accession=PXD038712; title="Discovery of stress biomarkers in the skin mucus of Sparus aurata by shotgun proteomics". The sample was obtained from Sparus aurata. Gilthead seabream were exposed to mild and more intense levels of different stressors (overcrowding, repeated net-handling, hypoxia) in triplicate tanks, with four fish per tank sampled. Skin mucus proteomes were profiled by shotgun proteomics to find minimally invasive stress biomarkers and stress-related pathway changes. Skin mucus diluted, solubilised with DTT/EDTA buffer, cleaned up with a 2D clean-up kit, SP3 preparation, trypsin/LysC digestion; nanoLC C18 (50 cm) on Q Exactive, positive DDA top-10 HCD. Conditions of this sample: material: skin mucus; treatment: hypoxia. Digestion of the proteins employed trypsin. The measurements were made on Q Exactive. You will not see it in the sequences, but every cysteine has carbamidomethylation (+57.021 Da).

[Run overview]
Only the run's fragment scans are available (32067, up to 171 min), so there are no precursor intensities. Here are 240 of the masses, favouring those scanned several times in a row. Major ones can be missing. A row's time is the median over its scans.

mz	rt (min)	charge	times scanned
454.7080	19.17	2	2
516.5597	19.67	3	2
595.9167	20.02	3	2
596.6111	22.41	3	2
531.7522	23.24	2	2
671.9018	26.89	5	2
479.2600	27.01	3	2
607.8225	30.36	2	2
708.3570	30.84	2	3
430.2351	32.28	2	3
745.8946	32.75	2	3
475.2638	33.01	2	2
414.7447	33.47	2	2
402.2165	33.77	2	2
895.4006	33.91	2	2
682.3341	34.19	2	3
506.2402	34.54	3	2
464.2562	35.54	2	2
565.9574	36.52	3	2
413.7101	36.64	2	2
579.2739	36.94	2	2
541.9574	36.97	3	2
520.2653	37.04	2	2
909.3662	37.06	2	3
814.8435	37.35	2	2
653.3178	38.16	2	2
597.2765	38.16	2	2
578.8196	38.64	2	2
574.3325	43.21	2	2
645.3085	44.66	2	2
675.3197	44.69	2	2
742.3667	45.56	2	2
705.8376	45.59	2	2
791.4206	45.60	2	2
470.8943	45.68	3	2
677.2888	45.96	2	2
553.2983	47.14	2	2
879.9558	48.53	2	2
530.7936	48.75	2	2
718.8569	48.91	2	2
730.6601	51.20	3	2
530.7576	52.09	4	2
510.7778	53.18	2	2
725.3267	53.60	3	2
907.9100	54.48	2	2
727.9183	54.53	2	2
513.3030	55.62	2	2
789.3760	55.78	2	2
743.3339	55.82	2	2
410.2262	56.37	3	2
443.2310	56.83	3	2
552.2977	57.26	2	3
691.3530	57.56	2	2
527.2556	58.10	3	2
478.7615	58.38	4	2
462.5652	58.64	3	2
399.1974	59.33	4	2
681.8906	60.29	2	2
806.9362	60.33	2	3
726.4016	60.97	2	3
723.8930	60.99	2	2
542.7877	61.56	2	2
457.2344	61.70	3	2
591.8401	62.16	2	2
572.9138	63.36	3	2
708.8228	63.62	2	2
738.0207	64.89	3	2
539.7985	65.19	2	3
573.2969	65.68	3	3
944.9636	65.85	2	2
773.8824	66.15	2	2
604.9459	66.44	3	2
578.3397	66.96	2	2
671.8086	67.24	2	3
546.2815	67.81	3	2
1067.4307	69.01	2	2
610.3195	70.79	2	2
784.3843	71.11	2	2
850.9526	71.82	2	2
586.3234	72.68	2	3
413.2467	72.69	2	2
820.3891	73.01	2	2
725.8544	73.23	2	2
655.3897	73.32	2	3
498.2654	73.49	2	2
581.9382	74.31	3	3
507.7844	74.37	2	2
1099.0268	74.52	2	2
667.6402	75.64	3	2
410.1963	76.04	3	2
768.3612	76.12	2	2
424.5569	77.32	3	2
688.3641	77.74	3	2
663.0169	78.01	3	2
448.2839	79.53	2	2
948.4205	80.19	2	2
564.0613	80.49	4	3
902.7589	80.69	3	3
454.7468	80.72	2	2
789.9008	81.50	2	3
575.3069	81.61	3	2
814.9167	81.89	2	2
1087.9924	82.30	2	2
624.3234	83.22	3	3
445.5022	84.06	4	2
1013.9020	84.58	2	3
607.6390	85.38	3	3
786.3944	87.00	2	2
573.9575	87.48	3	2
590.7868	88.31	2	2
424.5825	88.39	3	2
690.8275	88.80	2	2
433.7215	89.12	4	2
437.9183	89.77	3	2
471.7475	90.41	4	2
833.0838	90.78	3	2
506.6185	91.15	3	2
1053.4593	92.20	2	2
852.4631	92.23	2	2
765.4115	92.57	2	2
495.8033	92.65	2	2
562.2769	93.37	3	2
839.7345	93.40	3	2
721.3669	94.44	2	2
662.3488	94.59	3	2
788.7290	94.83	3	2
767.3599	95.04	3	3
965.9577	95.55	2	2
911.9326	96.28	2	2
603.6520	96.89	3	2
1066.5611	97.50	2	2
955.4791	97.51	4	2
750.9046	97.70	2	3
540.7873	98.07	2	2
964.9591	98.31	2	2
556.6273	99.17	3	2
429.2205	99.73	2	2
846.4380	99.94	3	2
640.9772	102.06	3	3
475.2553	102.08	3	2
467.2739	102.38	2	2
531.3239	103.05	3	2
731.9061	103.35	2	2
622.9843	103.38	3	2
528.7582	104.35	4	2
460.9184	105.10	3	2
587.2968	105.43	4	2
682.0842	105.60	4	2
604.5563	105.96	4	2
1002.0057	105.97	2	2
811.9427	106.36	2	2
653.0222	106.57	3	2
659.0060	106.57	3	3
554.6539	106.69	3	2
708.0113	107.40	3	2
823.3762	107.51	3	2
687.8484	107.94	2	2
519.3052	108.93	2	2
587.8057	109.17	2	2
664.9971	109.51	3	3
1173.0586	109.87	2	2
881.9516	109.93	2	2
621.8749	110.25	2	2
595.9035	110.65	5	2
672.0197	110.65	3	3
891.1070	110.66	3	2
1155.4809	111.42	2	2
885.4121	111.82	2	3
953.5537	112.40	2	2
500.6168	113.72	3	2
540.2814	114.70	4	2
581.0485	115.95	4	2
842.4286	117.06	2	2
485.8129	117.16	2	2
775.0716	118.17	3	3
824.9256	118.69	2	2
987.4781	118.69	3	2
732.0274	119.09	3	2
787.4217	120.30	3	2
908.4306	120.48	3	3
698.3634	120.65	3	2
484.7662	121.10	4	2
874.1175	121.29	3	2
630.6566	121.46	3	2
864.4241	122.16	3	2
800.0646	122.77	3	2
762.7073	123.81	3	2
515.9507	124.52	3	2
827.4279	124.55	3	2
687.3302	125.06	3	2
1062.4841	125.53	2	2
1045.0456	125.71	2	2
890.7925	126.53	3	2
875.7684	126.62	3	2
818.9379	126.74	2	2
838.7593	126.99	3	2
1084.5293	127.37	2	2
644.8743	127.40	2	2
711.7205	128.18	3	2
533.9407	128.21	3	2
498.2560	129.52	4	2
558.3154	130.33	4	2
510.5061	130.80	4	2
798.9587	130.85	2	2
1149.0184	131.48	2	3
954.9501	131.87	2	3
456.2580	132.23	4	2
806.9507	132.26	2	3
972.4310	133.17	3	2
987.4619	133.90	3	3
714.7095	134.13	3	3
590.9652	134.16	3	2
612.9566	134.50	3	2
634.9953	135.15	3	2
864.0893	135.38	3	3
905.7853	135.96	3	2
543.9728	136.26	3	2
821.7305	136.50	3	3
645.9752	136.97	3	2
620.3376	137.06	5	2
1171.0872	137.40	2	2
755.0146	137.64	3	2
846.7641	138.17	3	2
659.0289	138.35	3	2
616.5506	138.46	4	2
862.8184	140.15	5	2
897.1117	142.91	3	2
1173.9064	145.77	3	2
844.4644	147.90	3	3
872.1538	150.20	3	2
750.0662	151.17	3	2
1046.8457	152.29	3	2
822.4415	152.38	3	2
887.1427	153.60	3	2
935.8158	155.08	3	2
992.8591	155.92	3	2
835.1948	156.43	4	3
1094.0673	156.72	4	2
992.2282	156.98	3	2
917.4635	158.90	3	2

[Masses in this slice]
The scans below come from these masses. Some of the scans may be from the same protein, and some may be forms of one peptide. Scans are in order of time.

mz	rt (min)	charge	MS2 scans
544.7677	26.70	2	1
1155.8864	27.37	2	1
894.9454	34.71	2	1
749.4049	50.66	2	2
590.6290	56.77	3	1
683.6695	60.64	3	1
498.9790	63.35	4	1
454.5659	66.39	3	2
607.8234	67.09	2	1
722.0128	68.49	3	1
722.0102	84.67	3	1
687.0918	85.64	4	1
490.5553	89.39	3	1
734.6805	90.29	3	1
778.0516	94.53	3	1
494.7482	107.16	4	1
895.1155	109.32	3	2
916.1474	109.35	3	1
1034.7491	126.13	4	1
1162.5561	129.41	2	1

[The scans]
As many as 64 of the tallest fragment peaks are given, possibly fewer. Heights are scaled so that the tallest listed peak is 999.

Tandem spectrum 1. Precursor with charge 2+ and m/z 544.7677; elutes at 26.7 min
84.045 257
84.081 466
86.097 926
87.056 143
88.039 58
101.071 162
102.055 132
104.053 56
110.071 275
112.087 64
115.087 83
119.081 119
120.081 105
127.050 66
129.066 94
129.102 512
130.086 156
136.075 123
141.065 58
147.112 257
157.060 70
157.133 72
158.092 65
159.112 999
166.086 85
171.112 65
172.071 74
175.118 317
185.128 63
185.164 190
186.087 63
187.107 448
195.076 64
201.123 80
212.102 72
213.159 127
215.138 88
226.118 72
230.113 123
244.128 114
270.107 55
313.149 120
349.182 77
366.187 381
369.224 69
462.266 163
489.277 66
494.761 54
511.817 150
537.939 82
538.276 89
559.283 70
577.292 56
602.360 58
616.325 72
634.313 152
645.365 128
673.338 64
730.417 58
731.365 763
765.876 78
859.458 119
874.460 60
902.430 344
Possible sequences:
* SVGNPGDLSSR 99%
From: Acetyl-CoA acyltransferase 1 (ACAA1, A0A671VMM4)
Peaks accounted for:
- 175.118: y1 +R
- 349.182: y3 +SS
- 462.266: y4 +L
- 577.292: y5 +D
- 634.313: y6 +G
- 731.365: y7 +P
- 366.187: y7 2+
- 902.430: y9 +GN
- 187.107: b2 +SV
- 244.128: b3 +G
- 158.092: y1-NH3
- 559.283: y5-H2O
- 226.118: b3-H2O
- 159.112: a2
- 172.071: int(GN)
- 201.123: int(LS)
- 212.102: int(NP)
- 270.107: int(PGD)
- 86.097: imm L/I
- 87.056: imm N
- 88.039: imm D
- 112.087: imm R-NH3

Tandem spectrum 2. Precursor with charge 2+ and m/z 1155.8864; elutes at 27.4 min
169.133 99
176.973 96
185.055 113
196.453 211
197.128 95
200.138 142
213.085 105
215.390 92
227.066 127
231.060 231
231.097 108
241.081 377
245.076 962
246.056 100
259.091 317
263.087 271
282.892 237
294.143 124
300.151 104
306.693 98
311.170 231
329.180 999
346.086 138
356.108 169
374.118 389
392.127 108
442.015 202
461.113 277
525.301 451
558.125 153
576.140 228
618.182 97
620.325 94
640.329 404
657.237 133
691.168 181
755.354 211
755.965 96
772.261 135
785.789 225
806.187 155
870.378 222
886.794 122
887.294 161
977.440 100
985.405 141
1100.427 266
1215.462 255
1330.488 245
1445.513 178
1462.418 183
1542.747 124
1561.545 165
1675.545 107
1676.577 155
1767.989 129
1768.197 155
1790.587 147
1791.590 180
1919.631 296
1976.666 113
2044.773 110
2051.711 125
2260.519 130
Possible sequences:
* KAEPVDDDDDDDDDDDEEED 99%
From: High mobility group protein B2 (HMGB2, A0A671UQI4)
Peaks accounted for:
- 263.087: y2 +ED
- 392.127: y3 +E
- 200.138: b2 +KA
- 329.180: b3 +E
- 525.301: b5 +PV
- 640.329: b6 +D
- 755.354: b7 +D
- 870.378: b8 +D
- 985.405: b9 +D
- 1100.427: b10 +D
- 1215.462: b11 +D
- 1330.488: b12 +D
- 1445.513: b13 +D
- 1675.545: b15 +DD
- 1790.587: b16 +D
- 1919.631: b17 +E
- 245.076: y2-H2O
- 374.118: y3-H2O
- 618.182: y5-H2O
- 311.170: b3-H2O
- 657.237: b12-NH3 2+
- 772.261: b14-NH3 2+
- 886.794: b16-H2O 2+
- 887.294: b16-NH3 2+
- 169.133: int(PV-CO)
- 197.128: int(PV)
- 231.060: int(DD)
- 231.097: int(EE-CO)
- 241.081: int(EE-H2O)
- 259.091: int(EE)
- 346.086: int(DDD)
- 461.113: int(DDDD)
- 1791.590: b16 13C

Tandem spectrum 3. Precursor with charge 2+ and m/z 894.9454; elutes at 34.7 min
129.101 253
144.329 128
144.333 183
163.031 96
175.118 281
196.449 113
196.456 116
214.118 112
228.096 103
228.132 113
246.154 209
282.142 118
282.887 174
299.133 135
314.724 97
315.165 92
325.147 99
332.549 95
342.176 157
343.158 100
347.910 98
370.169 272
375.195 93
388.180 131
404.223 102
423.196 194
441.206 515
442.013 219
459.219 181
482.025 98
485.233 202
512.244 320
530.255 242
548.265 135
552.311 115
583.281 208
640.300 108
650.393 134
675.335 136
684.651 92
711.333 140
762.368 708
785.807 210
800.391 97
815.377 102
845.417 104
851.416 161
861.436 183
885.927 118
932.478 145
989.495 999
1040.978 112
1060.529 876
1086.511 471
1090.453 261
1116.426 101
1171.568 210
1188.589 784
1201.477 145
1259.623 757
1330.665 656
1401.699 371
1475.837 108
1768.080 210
Possible sequences:
* ASGTAAAAQAGAVSSGGVEAR 99%
From: Regulator of G protein signaling 14a (rgs14b, A0A671WL90)
Peaks accounted for:
- 175.118: y1 +R
- 246.154: y2 +A
- 375.195: y3 +E
- 675.335: y7
- 762.368: y8 +S
- 861.436: y9 +V
- 932.478: y10 +A
- 989.495: y11 +G
- 1060.529: y12 +A
- 1188.589: y13 +Q
- 1259.623: y14 +A
- 1330.665: y15 +A
- 1401.699: y16 +A
- 388.180: b5
- 459.219: b6 +A
- 530.255: b7 +A
- 800.391: b10 +AQA
- 1171.568: y13-NH3
- 299.133: b4-H2O
- 370.169: b5-H2O
- 441.206: b6-H2O
- 512.244: b7-H2O
- 583.281: b8-H2O
- 711.333: b9-H2O
- 885.927: prec-H2O 2+
- 214.118: int(AAA)
- 228.132: int(GAV)
- 315.165: int(TAAA)
- 342.176: int(AAAQ)
- 343.158: int(GGVE)

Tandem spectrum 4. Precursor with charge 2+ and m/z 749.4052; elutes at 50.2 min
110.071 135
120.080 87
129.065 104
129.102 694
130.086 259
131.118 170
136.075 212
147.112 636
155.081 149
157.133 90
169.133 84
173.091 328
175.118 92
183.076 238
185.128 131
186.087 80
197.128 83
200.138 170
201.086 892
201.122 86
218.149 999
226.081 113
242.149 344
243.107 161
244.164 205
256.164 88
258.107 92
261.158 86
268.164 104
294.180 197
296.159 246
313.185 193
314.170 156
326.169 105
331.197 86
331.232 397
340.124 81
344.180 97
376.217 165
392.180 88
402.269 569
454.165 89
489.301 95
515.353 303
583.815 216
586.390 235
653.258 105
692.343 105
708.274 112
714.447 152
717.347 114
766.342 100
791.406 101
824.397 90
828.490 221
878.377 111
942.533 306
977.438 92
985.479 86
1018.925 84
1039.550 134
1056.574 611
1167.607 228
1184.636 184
Possible sequences:
* EALQNNNQALAIAK 99%
From: T-cell-specific guanine nucleotide triphosphate-binding protein 1-like (LOC115584877, A0A671U6G0)
Peaks accounted for:
- 147.112: y1 +K
- 218.149: y2 +A
- 331.232: y3 +I
- 402.269: y4 +A
- 515.353: y5 +L
- 586.390: y6 +A
- 714.447: y7 +Q
- 828.490: y8 +N
- 942.533: y9 +N
- 1056.574: y10 +N
- 1184.636: y11 +Q
- 201.086: b2 +EA
- 314.170: b3 +L
- 129.102: y1-H2O
- 130.086: y1-NH3
- 200.138: y2-H2O
- 201.122: y2-NH3
- 1039.550: y10-NH3
- 1167.607: y11-NH3
- 183.076: b2-H2O
- 296.159: b3-H2O
- 766.342: b7-H2O
- 173.091: a2
- 157.133: int(AL-CO)
- 185.128: int(AL)
- 242.149: int(LQ)
- 243.107: int(QN)
- 256.164: int(ALA)
- 313.185: int(ALQ)

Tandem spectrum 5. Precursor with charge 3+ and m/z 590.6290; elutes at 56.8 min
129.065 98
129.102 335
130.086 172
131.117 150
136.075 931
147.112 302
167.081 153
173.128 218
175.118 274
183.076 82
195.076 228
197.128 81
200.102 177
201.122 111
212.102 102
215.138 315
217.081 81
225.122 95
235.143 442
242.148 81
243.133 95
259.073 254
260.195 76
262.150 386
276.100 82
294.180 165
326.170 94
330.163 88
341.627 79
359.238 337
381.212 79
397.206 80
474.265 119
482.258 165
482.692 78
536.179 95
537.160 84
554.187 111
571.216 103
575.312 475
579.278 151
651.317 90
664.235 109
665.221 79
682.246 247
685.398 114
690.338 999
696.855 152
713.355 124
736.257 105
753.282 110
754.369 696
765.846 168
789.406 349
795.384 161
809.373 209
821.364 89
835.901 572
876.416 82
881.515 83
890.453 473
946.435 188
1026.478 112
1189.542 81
Possible sequences:
* VYDNVRVEPTDTSFK 99%
From: Hydroxyacid-oxoacid transhydrogenase, mitochondrial (ADHFE1, A0A671TVC4)
Peaks accounted for:
- 147.112: y1 +K
- 294.180: y2 +F
- 381.212: y3 +S
- 482.258: y4 +T
- 795.384: y7 +PTD
- 696.855: y12 2+
- 754.369: y13 2+ +D
- 835.901: y14 2+ +Y
- 129.102: y1-H2O
- 130.086: y1-NH3
- 579.278: y5-H2O
- 235.143: a2
- 326.170: int(VEP)
- 136.075: imm Y
Looks chimeric with: QM(ox)YDQAQTVDTDALR, charge 3, m/z 590.94; its peaks: y1 175.118, b2 276.100, y3 359.238, y4 474.265, b4 554.187, y5 575.312, b5 682.246, y6 690.338, b6 753.282, y7 789.406, y8 890.453

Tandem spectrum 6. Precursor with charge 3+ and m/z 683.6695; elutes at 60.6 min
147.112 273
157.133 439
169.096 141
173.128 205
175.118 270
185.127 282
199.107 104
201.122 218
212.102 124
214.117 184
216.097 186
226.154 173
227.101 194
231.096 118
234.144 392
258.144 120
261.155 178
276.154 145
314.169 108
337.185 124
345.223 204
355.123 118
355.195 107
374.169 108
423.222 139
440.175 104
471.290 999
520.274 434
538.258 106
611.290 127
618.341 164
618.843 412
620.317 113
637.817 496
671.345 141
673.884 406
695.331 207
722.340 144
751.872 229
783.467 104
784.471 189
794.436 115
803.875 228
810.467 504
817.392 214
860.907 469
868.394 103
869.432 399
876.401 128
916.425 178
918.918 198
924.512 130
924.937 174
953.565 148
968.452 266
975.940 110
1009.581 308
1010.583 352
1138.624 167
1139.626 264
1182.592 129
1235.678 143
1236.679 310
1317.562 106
Possible sequences:
* LSQSMLDLREPSQSQDSK 99%
From: Family with sequence similarity 83 member G (FAM83G, A0A671V3V3)
Peaks accounted for:
- 147.112: y1 +K
- 234.144: y2 +S
- 876.401: y8
- 637.817: y11 2+ +LRE
- 695.331: y12 2+ +D
- 751.872: y13 2+ +L
- 817.392: y14 2+ +M
- 860.907: y15 2+ +S
- 924.937: y16 2+ +Q
- 968.452: y17 2+ +S
- 201.122: b2 +LS
- 916.425: y16-NH3 2+
- 173.128: a2

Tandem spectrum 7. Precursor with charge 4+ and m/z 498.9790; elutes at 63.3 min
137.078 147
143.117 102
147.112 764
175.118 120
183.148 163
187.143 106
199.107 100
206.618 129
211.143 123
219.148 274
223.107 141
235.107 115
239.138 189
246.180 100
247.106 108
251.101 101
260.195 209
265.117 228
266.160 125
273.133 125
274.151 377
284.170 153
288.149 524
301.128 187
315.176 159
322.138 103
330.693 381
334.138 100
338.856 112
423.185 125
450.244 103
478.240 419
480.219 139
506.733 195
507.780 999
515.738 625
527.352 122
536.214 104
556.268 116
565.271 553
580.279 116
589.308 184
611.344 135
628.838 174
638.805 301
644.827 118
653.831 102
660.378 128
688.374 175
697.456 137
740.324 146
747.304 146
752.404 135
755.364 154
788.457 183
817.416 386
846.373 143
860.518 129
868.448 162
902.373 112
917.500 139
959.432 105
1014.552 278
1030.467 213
Possible sequences:
* MTSYAYFVATCREEHK 90%
From: High mobility group protein B2 (HMGB2, A0A671UQI4)
Peaks accounted for:
- 147.112: y1 +K
- 284.170: y2 +H
- 959.432: y7
- 480.219: y7 2+
- 1030.467: y8 +A
- 515.738: y8 2+
- 565.271: y9 2+ +V
- 638.805: y10 2+ +F
- 266.160: y2-H2O
- 506.733: y8-H2O 2+
- 556.268: y9-H2O 2+
- 536.214: b5-H2O
- 322.138: int(SYA)
- 423.185: int(TSYA)
Looks chimeric with: ASRYPIEYPESDRAVLK, charge 4, m/z 499.26; its peaks: y2 260.195, b3 315.176, b4 478.240, b6 688.374, y7 788.457, b7 817.416, y8 917.500, y9 1014.552

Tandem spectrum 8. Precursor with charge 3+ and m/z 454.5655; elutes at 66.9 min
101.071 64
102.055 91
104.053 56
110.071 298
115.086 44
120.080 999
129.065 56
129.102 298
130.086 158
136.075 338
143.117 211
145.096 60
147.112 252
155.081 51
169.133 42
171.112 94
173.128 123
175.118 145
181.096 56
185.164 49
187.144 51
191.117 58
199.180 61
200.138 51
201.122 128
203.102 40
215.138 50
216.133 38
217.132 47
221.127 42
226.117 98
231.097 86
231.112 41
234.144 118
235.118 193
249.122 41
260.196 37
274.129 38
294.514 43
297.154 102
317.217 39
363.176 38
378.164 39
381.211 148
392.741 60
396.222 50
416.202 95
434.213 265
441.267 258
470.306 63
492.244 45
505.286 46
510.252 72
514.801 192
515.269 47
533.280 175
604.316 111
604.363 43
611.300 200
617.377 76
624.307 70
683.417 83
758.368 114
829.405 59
Possible sequences:
* HPGAAVAFTEFSK 99%
From: High mobility group protein B2 (HMGB2, A0A671UQI4)
Peaks accounted for:
- 147.112: y1 +K
- 234.144: y2 +S
- 381.211: y3 +F
- 510.252: y4 +E
- 611.300: y5 +T
- 758.368: y6 +F
- 829.405: y7 +A
- 235.118: b2 +HP
- 363.176: b4 +GA
- 434.213: b5 +A
- 533.280: b6 +V
- 604.316: b7 +A
- 129.102: y1-H2O
- 130.086: y1-NH3
- 216.133: y2-H2O
- 492.244: y4-H2O
- 274.129: b3-H2O
- 416.202: b5-H2O
- 515.269: b6-H2O
- 505.286: a6
- 101.071: int(GA-CO)
- 129.065: int(GA)
- 143.117: int(AV-CO)
- 155.081: int(PG)
- 171.112: int(AV)
- 203.102: int(TE-CO)
- 221.127: int(FT-CO)
- 226.117: int(PGA)
- 231.097: int(TE)
- 231.112: int(FT-H2O)
- 249.122: int(FT)
- 297.154: int(PGAA)
- 378.164: int(FTE)
- 396.222: int(PGAAV)
- 102.055: imm E
- 110.071: imm H
- 120.080: imm F

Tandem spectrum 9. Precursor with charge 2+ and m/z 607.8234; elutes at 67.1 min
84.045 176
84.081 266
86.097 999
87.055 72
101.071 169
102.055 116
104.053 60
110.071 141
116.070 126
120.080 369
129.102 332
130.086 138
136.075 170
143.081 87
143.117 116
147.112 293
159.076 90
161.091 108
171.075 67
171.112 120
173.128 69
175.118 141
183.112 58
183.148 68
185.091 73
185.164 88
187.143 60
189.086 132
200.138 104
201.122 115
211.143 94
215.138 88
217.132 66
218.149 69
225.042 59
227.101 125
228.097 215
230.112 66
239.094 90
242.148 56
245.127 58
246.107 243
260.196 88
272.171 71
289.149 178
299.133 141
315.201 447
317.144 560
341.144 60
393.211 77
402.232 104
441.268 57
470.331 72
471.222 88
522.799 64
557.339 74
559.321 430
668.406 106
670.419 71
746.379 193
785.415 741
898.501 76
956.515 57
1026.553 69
Possible sequences:
* STGAIPEPFPAK 99%
From: Cytidine and dCMP deaminase domain-containing protein 1 (cdadc1, A0A671VBP5)
Peaks accounted for:
- 147.112: y1 +K
- 218.149: y2 +A
- 315.201: y3 +P
- 559.321: y5 +PF
- 785.415: y7 +PE
- 393.211: y7 2+
- 898.501: y8 +I
- 1026.553: y10 +GA
- 189.086: b2 +ST
- 246.107: b3 +G
- 317.144: b4 +A
- 129.102: y1-H2O
- 130.086: y1-NH3
- 200.138: y2-H2O
- 201.122: y2-NH3
- 171.075: b2-H2O
- 228.097: b3-H2O
- 299.133: b4-H2O
- 161.091: a2
- 289.149: a4
- 159.076: int(TG)
- 183.148: int(IP-CO)
- 211.143: int(IP)
- 217.132: int(PF-CO)
- 227.101: int(PE)
- 230.112: int(TGA)
- 242.148: int(GAI)
- 245.127: int(PF)
- 471.222: int(PEPF)
- 84.045: imm E-H2O
- 84.081: imm K-NH3
- 86.097: imm L/I
- 102.055: imm E
- 120.080: imm F

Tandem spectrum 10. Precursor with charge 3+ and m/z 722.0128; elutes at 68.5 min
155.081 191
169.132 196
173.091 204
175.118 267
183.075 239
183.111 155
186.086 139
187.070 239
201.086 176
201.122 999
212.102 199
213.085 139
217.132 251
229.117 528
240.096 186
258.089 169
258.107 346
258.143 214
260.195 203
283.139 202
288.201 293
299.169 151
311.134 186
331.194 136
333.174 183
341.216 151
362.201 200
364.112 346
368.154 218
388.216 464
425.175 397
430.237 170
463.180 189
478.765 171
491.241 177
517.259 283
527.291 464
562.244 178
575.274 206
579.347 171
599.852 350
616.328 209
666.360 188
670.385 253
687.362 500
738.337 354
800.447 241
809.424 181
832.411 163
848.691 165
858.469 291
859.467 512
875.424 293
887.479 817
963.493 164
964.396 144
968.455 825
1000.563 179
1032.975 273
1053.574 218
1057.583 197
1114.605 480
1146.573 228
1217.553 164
Possible sequences:
* VEGESSEDTRLLELDESQK 90%
From: DENN domain containing 4C (DENND4C, A0A671YX40)
Peaks accounted for:
- 362.201: y3 +SQK
- 491.241: y4 +E
- 666.360: y11 2+
- 875.424: y15 2+
- 968.455: y17 2+ +GE
- 1032.975: y18 2+ +E
- 229.117: b2 +VE
- 173.091: y3-NH3 2+
- 201.122: a2
- 258.143: a3
Looks chimeric with: EAGAGGLSIAVEGPSK, charge 2, m/z 721.88; its peaks: b2 201.086, b3 258.107, y3 331.194, y4 388.216, y5 517.259, y6 616.328, y7 687.362, y8 800.447, y9 887.479, y10 1000.563, y11 1057.583, y12 1114.605

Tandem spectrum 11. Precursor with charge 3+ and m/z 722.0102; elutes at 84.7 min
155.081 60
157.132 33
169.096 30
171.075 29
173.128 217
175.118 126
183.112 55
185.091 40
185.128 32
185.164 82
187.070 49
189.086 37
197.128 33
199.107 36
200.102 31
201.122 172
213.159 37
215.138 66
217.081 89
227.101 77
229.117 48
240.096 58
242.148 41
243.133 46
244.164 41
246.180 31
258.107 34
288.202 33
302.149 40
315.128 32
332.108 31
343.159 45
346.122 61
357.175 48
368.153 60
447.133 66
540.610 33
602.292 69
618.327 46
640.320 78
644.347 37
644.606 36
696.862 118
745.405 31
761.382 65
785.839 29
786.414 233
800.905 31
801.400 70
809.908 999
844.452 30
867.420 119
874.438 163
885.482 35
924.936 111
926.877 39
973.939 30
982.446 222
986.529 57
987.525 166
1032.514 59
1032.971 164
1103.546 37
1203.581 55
Possible sequences:
* VTDDDPELSTQELFNRER 99%
From: Cytidine and dCMP deaminase domain-containing protein 1 (cdadc1, A0A671VBP5)
Peaks accounted for:
- 175.118: y1 +R
- 640.320: y10 2+
- 696.862: y11 2+ +L
- 761.382: y12 2+ +E
- 809.908: y13 2+ +P
- 867.420: y14 2+ +D
- 924.936: y15 2+ +D
- 982.446: y16 2+ +D
- 1032.971: y17 2+ +T
- 201.122: b2 +VT
- 800.905: y13-H2O 2+
- 801.400: y13-NH3 2+
- 973.939: y16-NH3 2+
- 183.112: b2-H2O
- 173.128: a2
- 171.075: int(ST-H2O)
- 189.086: int(ST)
- 199.107: int(PE-CO)
- 215.138: int(EL-CO)
- 217.081: int(TD)
- 227.101: int(PE)
- 240.096: int(QE-H2O)
- 243.133: int(EL)
- 258.107: int(QE)
- 332.108: int(TDD)
- 447.133: int(TDDD)

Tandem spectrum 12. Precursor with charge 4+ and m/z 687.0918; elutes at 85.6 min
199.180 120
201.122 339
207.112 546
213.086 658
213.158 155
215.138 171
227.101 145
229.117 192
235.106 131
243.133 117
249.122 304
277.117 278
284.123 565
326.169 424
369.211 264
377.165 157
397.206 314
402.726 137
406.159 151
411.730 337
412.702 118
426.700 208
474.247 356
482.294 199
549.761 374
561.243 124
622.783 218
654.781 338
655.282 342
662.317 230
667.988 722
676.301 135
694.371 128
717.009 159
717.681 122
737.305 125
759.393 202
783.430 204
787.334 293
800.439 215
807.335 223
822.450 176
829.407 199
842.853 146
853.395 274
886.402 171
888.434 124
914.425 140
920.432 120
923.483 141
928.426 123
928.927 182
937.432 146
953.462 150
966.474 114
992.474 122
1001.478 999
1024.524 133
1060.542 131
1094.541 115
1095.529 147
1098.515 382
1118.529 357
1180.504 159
Possible sequences:
* APDLISFPEEEPRETPDDRPGIHK 90%
From: DENN domain containing 4C (DENND4C, A0A671YX40)
Peaks accounted for:
- 822.450: y7
- 411.730: y7 2+
- 474.247: y12 3+
- 759.393: y13 2+ +P
- 888.434: y15 2+ +EE
- 1001.478: y17 2+ +PE
- 667.988: y17 3+
- 717.009: y18 3+ +F
- 1118.529: y19 2+ +S
- 284.123: b3 +APD
- 397.206: b4 +L
- 402.726: y7-H2O 2+
- 992.474: y17-H2O 2+
- 369.211: a4
- 326.169: int(PDL)

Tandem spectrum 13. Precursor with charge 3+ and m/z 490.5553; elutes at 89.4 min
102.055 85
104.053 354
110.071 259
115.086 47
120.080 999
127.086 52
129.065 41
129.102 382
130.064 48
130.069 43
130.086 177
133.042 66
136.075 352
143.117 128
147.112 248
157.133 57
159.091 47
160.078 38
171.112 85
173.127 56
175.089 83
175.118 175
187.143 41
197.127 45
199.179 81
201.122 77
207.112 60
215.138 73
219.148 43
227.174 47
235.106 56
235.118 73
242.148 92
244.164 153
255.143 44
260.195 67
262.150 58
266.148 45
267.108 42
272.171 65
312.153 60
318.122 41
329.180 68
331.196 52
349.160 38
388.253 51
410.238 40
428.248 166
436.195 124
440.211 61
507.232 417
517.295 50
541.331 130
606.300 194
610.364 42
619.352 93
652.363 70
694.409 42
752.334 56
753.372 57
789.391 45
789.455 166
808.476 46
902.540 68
Possible sequences:
* MTSYAYFVATCR 90%
From: High mobility group protein B2 (HMGB2, A0A671UQI4)
Peaks accounted for:
- 175.118: y1 +R
- 436.195: y3 +TC
- 507.232: y4 +A
- 606.300: y5 +V
- 753.372: y6 +F
- 318.122: y2-NH3
- 104.053: imm M
- 120.080: imm F
- 133.042: imm C(cam)
- 136.075: imm Y

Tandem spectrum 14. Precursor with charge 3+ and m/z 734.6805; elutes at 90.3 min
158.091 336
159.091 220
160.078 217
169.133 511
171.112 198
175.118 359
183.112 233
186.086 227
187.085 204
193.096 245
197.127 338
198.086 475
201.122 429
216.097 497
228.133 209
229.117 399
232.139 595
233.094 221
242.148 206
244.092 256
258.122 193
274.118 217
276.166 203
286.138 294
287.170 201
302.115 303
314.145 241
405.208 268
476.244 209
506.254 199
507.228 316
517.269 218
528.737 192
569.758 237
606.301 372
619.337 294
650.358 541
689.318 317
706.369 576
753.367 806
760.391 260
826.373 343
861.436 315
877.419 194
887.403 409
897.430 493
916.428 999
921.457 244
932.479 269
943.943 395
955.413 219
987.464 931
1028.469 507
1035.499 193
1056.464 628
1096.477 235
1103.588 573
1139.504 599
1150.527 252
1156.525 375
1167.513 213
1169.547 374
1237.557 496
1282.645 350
Possible sequences:
* AWFDREGYAANSQSLTETR 99%
From: Replication protein A subunit (RPA1, A0A671U3L2)
Peaks accounted for:
- 175.118: y1 +R
- 276.166: y2 +T
- 405.208: y3 +E
- 506.254: y4 +T
- 619.337: y5 +L
- 706.369: y6 +S
- 921.457: y8 +SQ
- 1035.499: y9 +N
- 258.122: b2 +AW
- 1096.477: b9
- 1167.513: b10 +A
- 158.091: y1-NH3
- 955.413: b17-NH3 2+
- 159.091: imm W

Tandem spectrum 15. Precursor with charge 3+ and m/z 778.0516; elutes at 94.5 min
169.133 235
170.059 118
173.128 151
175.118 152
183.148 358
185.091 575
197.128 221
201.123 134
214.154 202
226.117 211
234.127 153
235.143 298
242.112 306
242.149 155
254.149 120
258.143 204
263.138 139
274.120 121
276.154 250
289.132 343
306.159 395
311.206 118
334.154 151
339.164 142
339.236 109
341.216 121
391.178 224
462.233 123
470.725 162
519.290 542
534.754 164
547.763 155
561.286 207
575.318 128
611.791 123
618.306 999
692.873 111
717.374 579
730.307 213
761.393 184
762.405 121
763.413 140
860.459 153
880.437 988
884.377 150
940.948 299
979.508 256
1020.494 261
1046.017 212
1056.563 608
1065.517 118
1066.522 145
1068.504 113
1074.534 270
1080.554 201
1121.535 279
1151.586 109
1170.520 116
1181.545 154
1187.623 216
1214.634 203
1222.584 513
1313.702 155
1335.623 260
Possible sequences:
* (ac)-AAGPISERNQDATVYVGGLDEK 99%
From: Splicing factor 3B subunit 4 (SF3B4, A0A671TLM4)
Peaks accounted for:
- 276.154: y2 +EK
- 391.178: y3 +D
- 561.286: y5 +GL
- 618.306: y6 +G
- 717.374: y7 +V
- 880.437: y8 +Y
- 979.508: y9 +V
- 1080.554: y10 +T
- 1151.586: y11 +A
- 940.948: y17 2+
- 1046.017: y19 2+ +PI
- 1074.534: y20 2+ +G
- 185.091: b2 +(ac)-AA
- 242.112: b3 +G
- 339.164: b4 +P
- 1066.522: b10
- 1181.545: b11 +D
- 258.143: y2-H2O
- 1065.517: y20-H2O 2+
- 1335.623: b13-H2O
- 173.128: int(IS-CO)
- 201.123: int(IS)
- 226.117: int(AGP)
- 235.143: int(VY-CO)
- 263.138: int(VY)
Looks chimeric with: WFTTCVNQPQFK, charge 2, m/z 778.37; its peaks: b2 334.154, y4 519.290, y6 761.393, y7 860.459, y8 1020.494, y9 1121.535, y10 1222.584

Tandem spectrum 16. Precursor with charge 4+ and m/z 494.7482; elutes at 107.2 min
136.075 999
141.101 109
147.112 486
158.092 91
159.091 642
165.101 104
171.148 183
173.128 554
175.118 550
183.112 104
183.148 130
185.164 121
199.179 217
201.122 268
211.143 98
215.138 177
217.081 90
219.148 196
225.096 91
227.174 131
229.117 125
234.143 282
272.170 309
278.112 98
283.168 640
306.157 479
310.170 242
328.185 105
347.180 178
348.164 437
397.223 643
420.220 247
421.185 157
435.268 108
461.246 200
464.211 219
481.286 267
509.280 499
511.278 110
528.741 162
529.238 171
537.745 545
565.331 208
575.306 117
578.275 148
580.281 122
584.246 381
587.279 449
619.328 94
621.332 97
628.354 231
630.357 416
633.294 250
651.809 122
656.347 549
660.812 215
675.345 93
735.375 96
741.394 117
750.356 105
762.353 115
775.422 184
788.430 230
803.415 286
Possible sequences:
* RPPSAFFVFCSDHRPR 99%
From: High mobility group protein B2 (HMGB2, A0A671UQI4)
Peaks accounted for:
- 175.118: y1 +R
- 272.170: y2 +P
- 565.331: y4 +HR
- 283.168: y4 2+
- 464.211: y7 2+ +CSD
- 537.745: y8 2+ +F
- 587.279: y9 2+ +V
- 660.812: y10 2+ +F
- 509.280: b5
- 656.347: b6 +F
- 803.415: b7 +F
- 158.092: y1-NH3
- 750.356: y6-NH3
- 528.741: y8-H2O 2+
- 578.275: y9-H2O 2+
- 651.809: y10-H2O 2+
- 481.286: a5
- 628.354: a6
- 775.422: a7
- 529.238: y8-H2O 2+ 13C

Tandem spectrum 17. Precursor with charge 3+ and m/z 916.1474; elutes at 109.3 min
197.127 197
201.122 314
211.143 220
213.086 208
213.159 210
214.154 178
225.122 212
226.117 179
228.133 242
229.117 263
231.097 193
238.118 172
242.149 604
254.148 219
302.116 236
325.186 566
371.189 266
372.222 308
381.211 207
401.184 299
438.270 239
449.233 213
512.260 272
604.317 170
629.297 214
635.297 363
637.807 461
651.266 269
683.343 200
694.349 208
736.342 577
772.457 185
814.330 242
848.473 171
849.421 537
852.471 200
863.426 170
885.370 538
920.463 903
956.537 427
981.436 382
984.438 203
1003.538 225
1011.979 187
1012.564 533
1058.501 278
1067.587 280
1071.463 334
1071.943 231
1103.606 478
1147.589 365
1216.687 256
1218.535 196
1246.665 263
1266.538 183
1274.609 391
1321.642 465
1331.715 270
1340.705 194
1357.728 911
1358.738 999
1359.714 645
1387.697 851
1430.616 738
Possible sequences:
* IQEYLDRQNNIPLNIAITGETGSGK isolated at M+2 90%
From: T-cell-specific guanine nucleotide triphosphate-binding protein 1-like (LOC115584877, A0A671U6G0)
Peaks accounted for:
- 449.233: y5
- 225.122: y5 2+
- 635.297: y7 +GE
- 736.342: y8 +T
- 849.421: y9 +I
- 920.463: y10 +A
- 1147.589: y12 +NI
- 1357.728: y14 +PL
- 242.149: b2 +IQ
- 371.189: b3 +E
- 1274.609: b10
- 637.807: b10 2+
- 1387.697: b11 +I
- 694.349: b11 2+
- 1340.705: y14-NH3
- 629.297: b10-NH3 2+
- 214.154: a2
- 325.186: int(NIP)
- 438.270: int(NIPL)
- 1358.738: y14 13C

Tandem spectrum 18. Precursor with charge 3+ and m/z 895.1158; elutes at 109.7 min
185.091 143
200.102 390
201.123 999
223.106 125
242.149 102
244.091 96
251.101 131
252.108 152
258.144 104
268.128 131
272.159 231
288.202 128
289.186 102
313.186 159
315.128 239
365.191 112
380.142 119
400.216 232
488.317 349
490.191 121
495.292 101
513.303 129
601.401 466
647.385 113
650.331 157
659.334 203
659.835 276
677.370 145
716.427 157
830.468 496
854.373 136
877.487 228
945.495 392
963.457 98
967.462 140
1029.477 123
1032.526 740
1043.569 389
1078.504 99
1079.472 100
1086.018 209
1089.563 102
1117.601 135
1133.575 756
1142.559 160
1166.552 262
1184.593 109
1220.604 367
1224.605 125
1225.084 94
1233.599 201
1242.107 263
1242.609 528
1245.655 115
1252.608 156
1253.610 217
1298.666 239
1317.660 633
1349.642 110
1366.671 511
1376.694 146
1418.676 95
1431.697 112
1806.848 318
Possible sequences:
* TVAQIINHPDYNPSTSDNDISLLR 99%
From: Zgc:100868 (A0A671XJL0)
Peaks accounted for:
- 288.202: y2 +LR
- 488.317: y4 +SL
- 601.401: y5 +I
- 716.427: y6 +D
- 830.468: y7 +N
- 945.495: y8 +D
- 1032.526: y9 +S
- 1133.575: y10 +T
- 1220.604: y11 +S
- 1317.660: y12 +P
- 659.334: y12 2+
- 1431.697: y13 +N
- 1806.848: y16 +PDY
- 1029.477: y18 2+ +NH
- 1086.018: y19 2+ +I
- 1142.559: y20 2+ +I
- 1242.107: y22 2+ +AQ
- 201.123: b2 +TV
- 272.159: b3 +A
- 400.216: b4 +Q
- 513.303: b5 +I
- 877.487: b8 +INH
- 1089.563: b10 +PD
- 1366.671: b12 +YN
- 650.331: y12-H2O 2+
- 963.457: y17-H2O 2+
- 1233.599: y22-NH3 2+
- 495.292: b5-H2O
- 1349.642: b12-NH3
- 185.091: int(PS)
- 200.102: int(AQ)
- 242.149: int(QI)
- 252.108: int(NH)
- 313.186: int(AQI)
- 365.191: int(INH)
- 490.191: int(PDYN)
- 659.835: y12 2+ 13C
- 1242.609: y22 2+ 13C

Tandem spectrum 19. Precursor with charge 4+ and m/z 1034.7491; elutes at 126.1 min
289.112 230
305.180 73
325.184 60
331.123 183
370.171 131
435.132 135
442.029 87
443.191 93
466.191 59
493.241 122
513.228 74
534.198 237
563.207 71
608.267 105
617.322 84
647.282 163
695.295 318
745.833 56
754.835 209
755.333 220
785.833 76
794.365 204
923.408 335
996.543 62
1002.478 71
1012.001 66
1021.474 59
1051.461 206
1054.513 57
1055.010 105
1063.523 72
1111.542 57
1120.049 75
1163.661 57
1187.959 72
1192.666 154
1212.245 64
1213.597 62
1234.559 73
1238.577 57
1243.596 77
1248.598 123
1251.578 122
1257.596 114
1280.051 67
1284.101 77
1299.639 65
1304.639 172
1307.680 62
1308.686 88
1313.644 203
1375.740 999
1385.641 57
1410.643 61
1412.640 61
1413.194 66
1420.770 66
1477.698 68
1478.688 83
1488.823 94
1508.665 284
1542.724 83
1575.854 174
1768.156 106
Possible sequences:
* SNSVGGPLQSLDYSQRPGHGVSTTSLPCSLQEVSDGMGTK isolated at M+2 85%
* something else 15%
From: DENN domain containing 4C (DENND4C, A0A671YX40)
Peaks accounted for:
- 305.180: y3 +GTK
- 493.241: y5 +GM
- 608.267: y6 +D
- 695.295: y7 +S
- 794.365: y8 +V
- 923.408: y9 +E
- 1051.461: y10 +Q
- 1251.578: y12 +SL
- 1508.665: y14 +PC
- 754.835: y14 2+
- 289.112: b3 +SNS
- 1313.644: b26 2+
- 1234.559: y12-NH3
- 745.833: y14-H2O 2+
- 370.171: b4-H2O
- 1304.639: b26-H2O 2+
- 325.184: int(GGPL)
- 755.333: y14 2+ 13C

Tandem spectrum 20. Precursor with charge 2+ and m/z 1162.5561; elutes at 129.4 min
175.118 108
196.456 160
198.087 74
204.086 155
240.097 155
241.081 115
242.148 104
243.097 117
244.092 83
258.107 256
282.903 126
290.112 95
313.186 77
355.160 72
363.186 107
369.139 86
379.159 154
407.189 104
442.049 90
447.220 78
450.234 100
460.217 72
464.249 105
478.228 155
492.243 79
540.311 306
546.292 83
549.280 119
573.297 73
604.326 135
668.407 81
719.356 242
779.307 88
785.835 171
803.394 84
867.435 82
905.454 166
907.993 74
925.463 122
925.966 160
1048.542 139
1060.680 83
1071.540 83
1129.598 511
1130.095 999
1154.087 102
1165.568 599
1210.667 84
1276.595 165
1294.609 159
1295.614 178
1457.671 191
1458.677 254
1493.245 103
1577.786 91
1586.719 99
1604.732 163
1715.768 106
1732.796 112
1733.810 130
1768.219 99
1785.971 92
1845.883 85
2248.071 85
Possible sequences:
* VYGSAIQFYEPYSVDQLSEK isolated at M+1 95%
From: DENN domain containing 4C (DENND4C, A0A671YX40)
Peaks accounted for:
- 363.186: y3 +SEK
- 604.326: y5 +QL
- 719.356: y6 +D
- 905.454: y8 +SV
- 1165.568: y10 +PY
- 1294.609: y11 +E
- 1457.671: y12 +Y
- 1732.796: y14 +QF
- 1845.883: y15 +I
- 407.189: b4
- 478.228: b5 +A
- 1276.595: y11-H2O
- 1586.719: y13-H2O
- 1715.768: y14-NH3
- 460.217: b5-H2O
- 573.297: b6-H2O
- 450.234: a5
- 313.186: int(AIQ)
- 379.159: int(YGSA)
- 447.220: int(PYSV)
- 1295.614: y11 13C
- 1458.677: y12 13C
- 1733.810: y14 13C

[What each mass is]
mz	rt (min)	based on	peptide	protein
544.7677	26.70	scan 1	SVGNPGDLSSR	ACAA1
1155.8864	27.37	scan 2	KAEPVDDDDDDDDDDDEEED	HMGB2
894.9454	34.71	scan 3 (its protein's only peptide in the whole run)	ASGTAAAAQAGAVSSGGVEAR	rgs14b (rests on one peptide)
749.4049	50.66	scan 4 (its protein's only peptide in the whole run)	EALQNNNQALAIAK	T-cell-specific guanine nucleotide triphosphate-binding protein 1-like (A0A671U6G0) (rests on one peptide)
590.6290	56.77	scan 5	VYDNVRVEPTDTSFK	ADHFE1
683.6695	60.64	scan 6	LSQSMLDLREPSQSQDSK	FAM83G
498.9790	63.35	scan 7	MTSYAYFVATCREEHK	HMGB2
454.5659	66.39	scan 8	HPGAAVAFTEFSK	HMGB2
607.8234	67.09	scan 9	STGAIPEPFPAK	cdadc1
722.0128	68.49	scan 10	VEGESSEDTRLLELDESQK	DENND4C
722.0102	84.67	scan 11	VTDDDPELSTQELFNRER	cdadc1
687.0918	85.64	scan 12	APDLISFPEEEPRETPDDRPGIHK	DENND4C
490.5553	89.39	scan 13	MTSYAYFVATCR	HMGB2
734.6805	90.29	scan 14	AWFDREGYAANSQSLTETR	RPA1
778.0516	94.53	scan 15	(ac)-AAGPISERNQDATVYVGGLDEK	SF3B4
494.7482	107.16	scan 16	RPPSAFFVFCSDHRPR	HMGB2
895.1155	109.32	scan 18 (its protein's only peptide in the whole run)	TVAQIINHPDYNPSTSDNDISLLR	Zgc:100868 (A0A671XJL0) (rests on one peptide)
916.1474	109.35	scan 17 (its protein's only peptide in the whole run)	IQEYLDRQNNIPLNIAITGETGSGK isolated at M+2	T-cell-specific guanine nucleotide triphosphate-binding protein 1-like (A0A671U6G0) (rests on one peptide)
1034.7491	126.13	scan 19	SNSVGGPLQSLDYSQRPGHGVSTTSLPCSLQEVSDGMGTK isolated at M+2	DENND4C
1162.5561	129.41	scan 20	VYGSAIQFYEPYSVDQLSEK isolated at M+1	DENND4C

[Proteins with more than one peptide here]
- Scans 2, 7, 8, 13 and 16: 5 peptides of High mobility group protein B2 (HMGB2, A0A671UQI4). These scans cover residues 12-27, 30-42, 97-112 and 186-205 of its 216 residues.
- Scans 4 and 17: 2 peptides of T-cell-specific guanine nucleotide triphosphate-binding protein 1-like (LOC115584877, A0A671U6G0). These scans cover residues 15-53 of its 397 residues.
- Scans 9 and 11: 2 peptides of Cytidine and dCMP deaminase domain-containing protein 1 (cdadc1, A0A671VBP5). These scans cover residues 213-230 and 301-312 of its 528 residues.
- Scans 10, 12, 19 and 20: 4 peptides of DENN domain containing 4C (DENND4C, A0A671YX40). These scans cover residues 265-284, 665-683, 1594-1617 and 1651-1690 of its 1925 residues.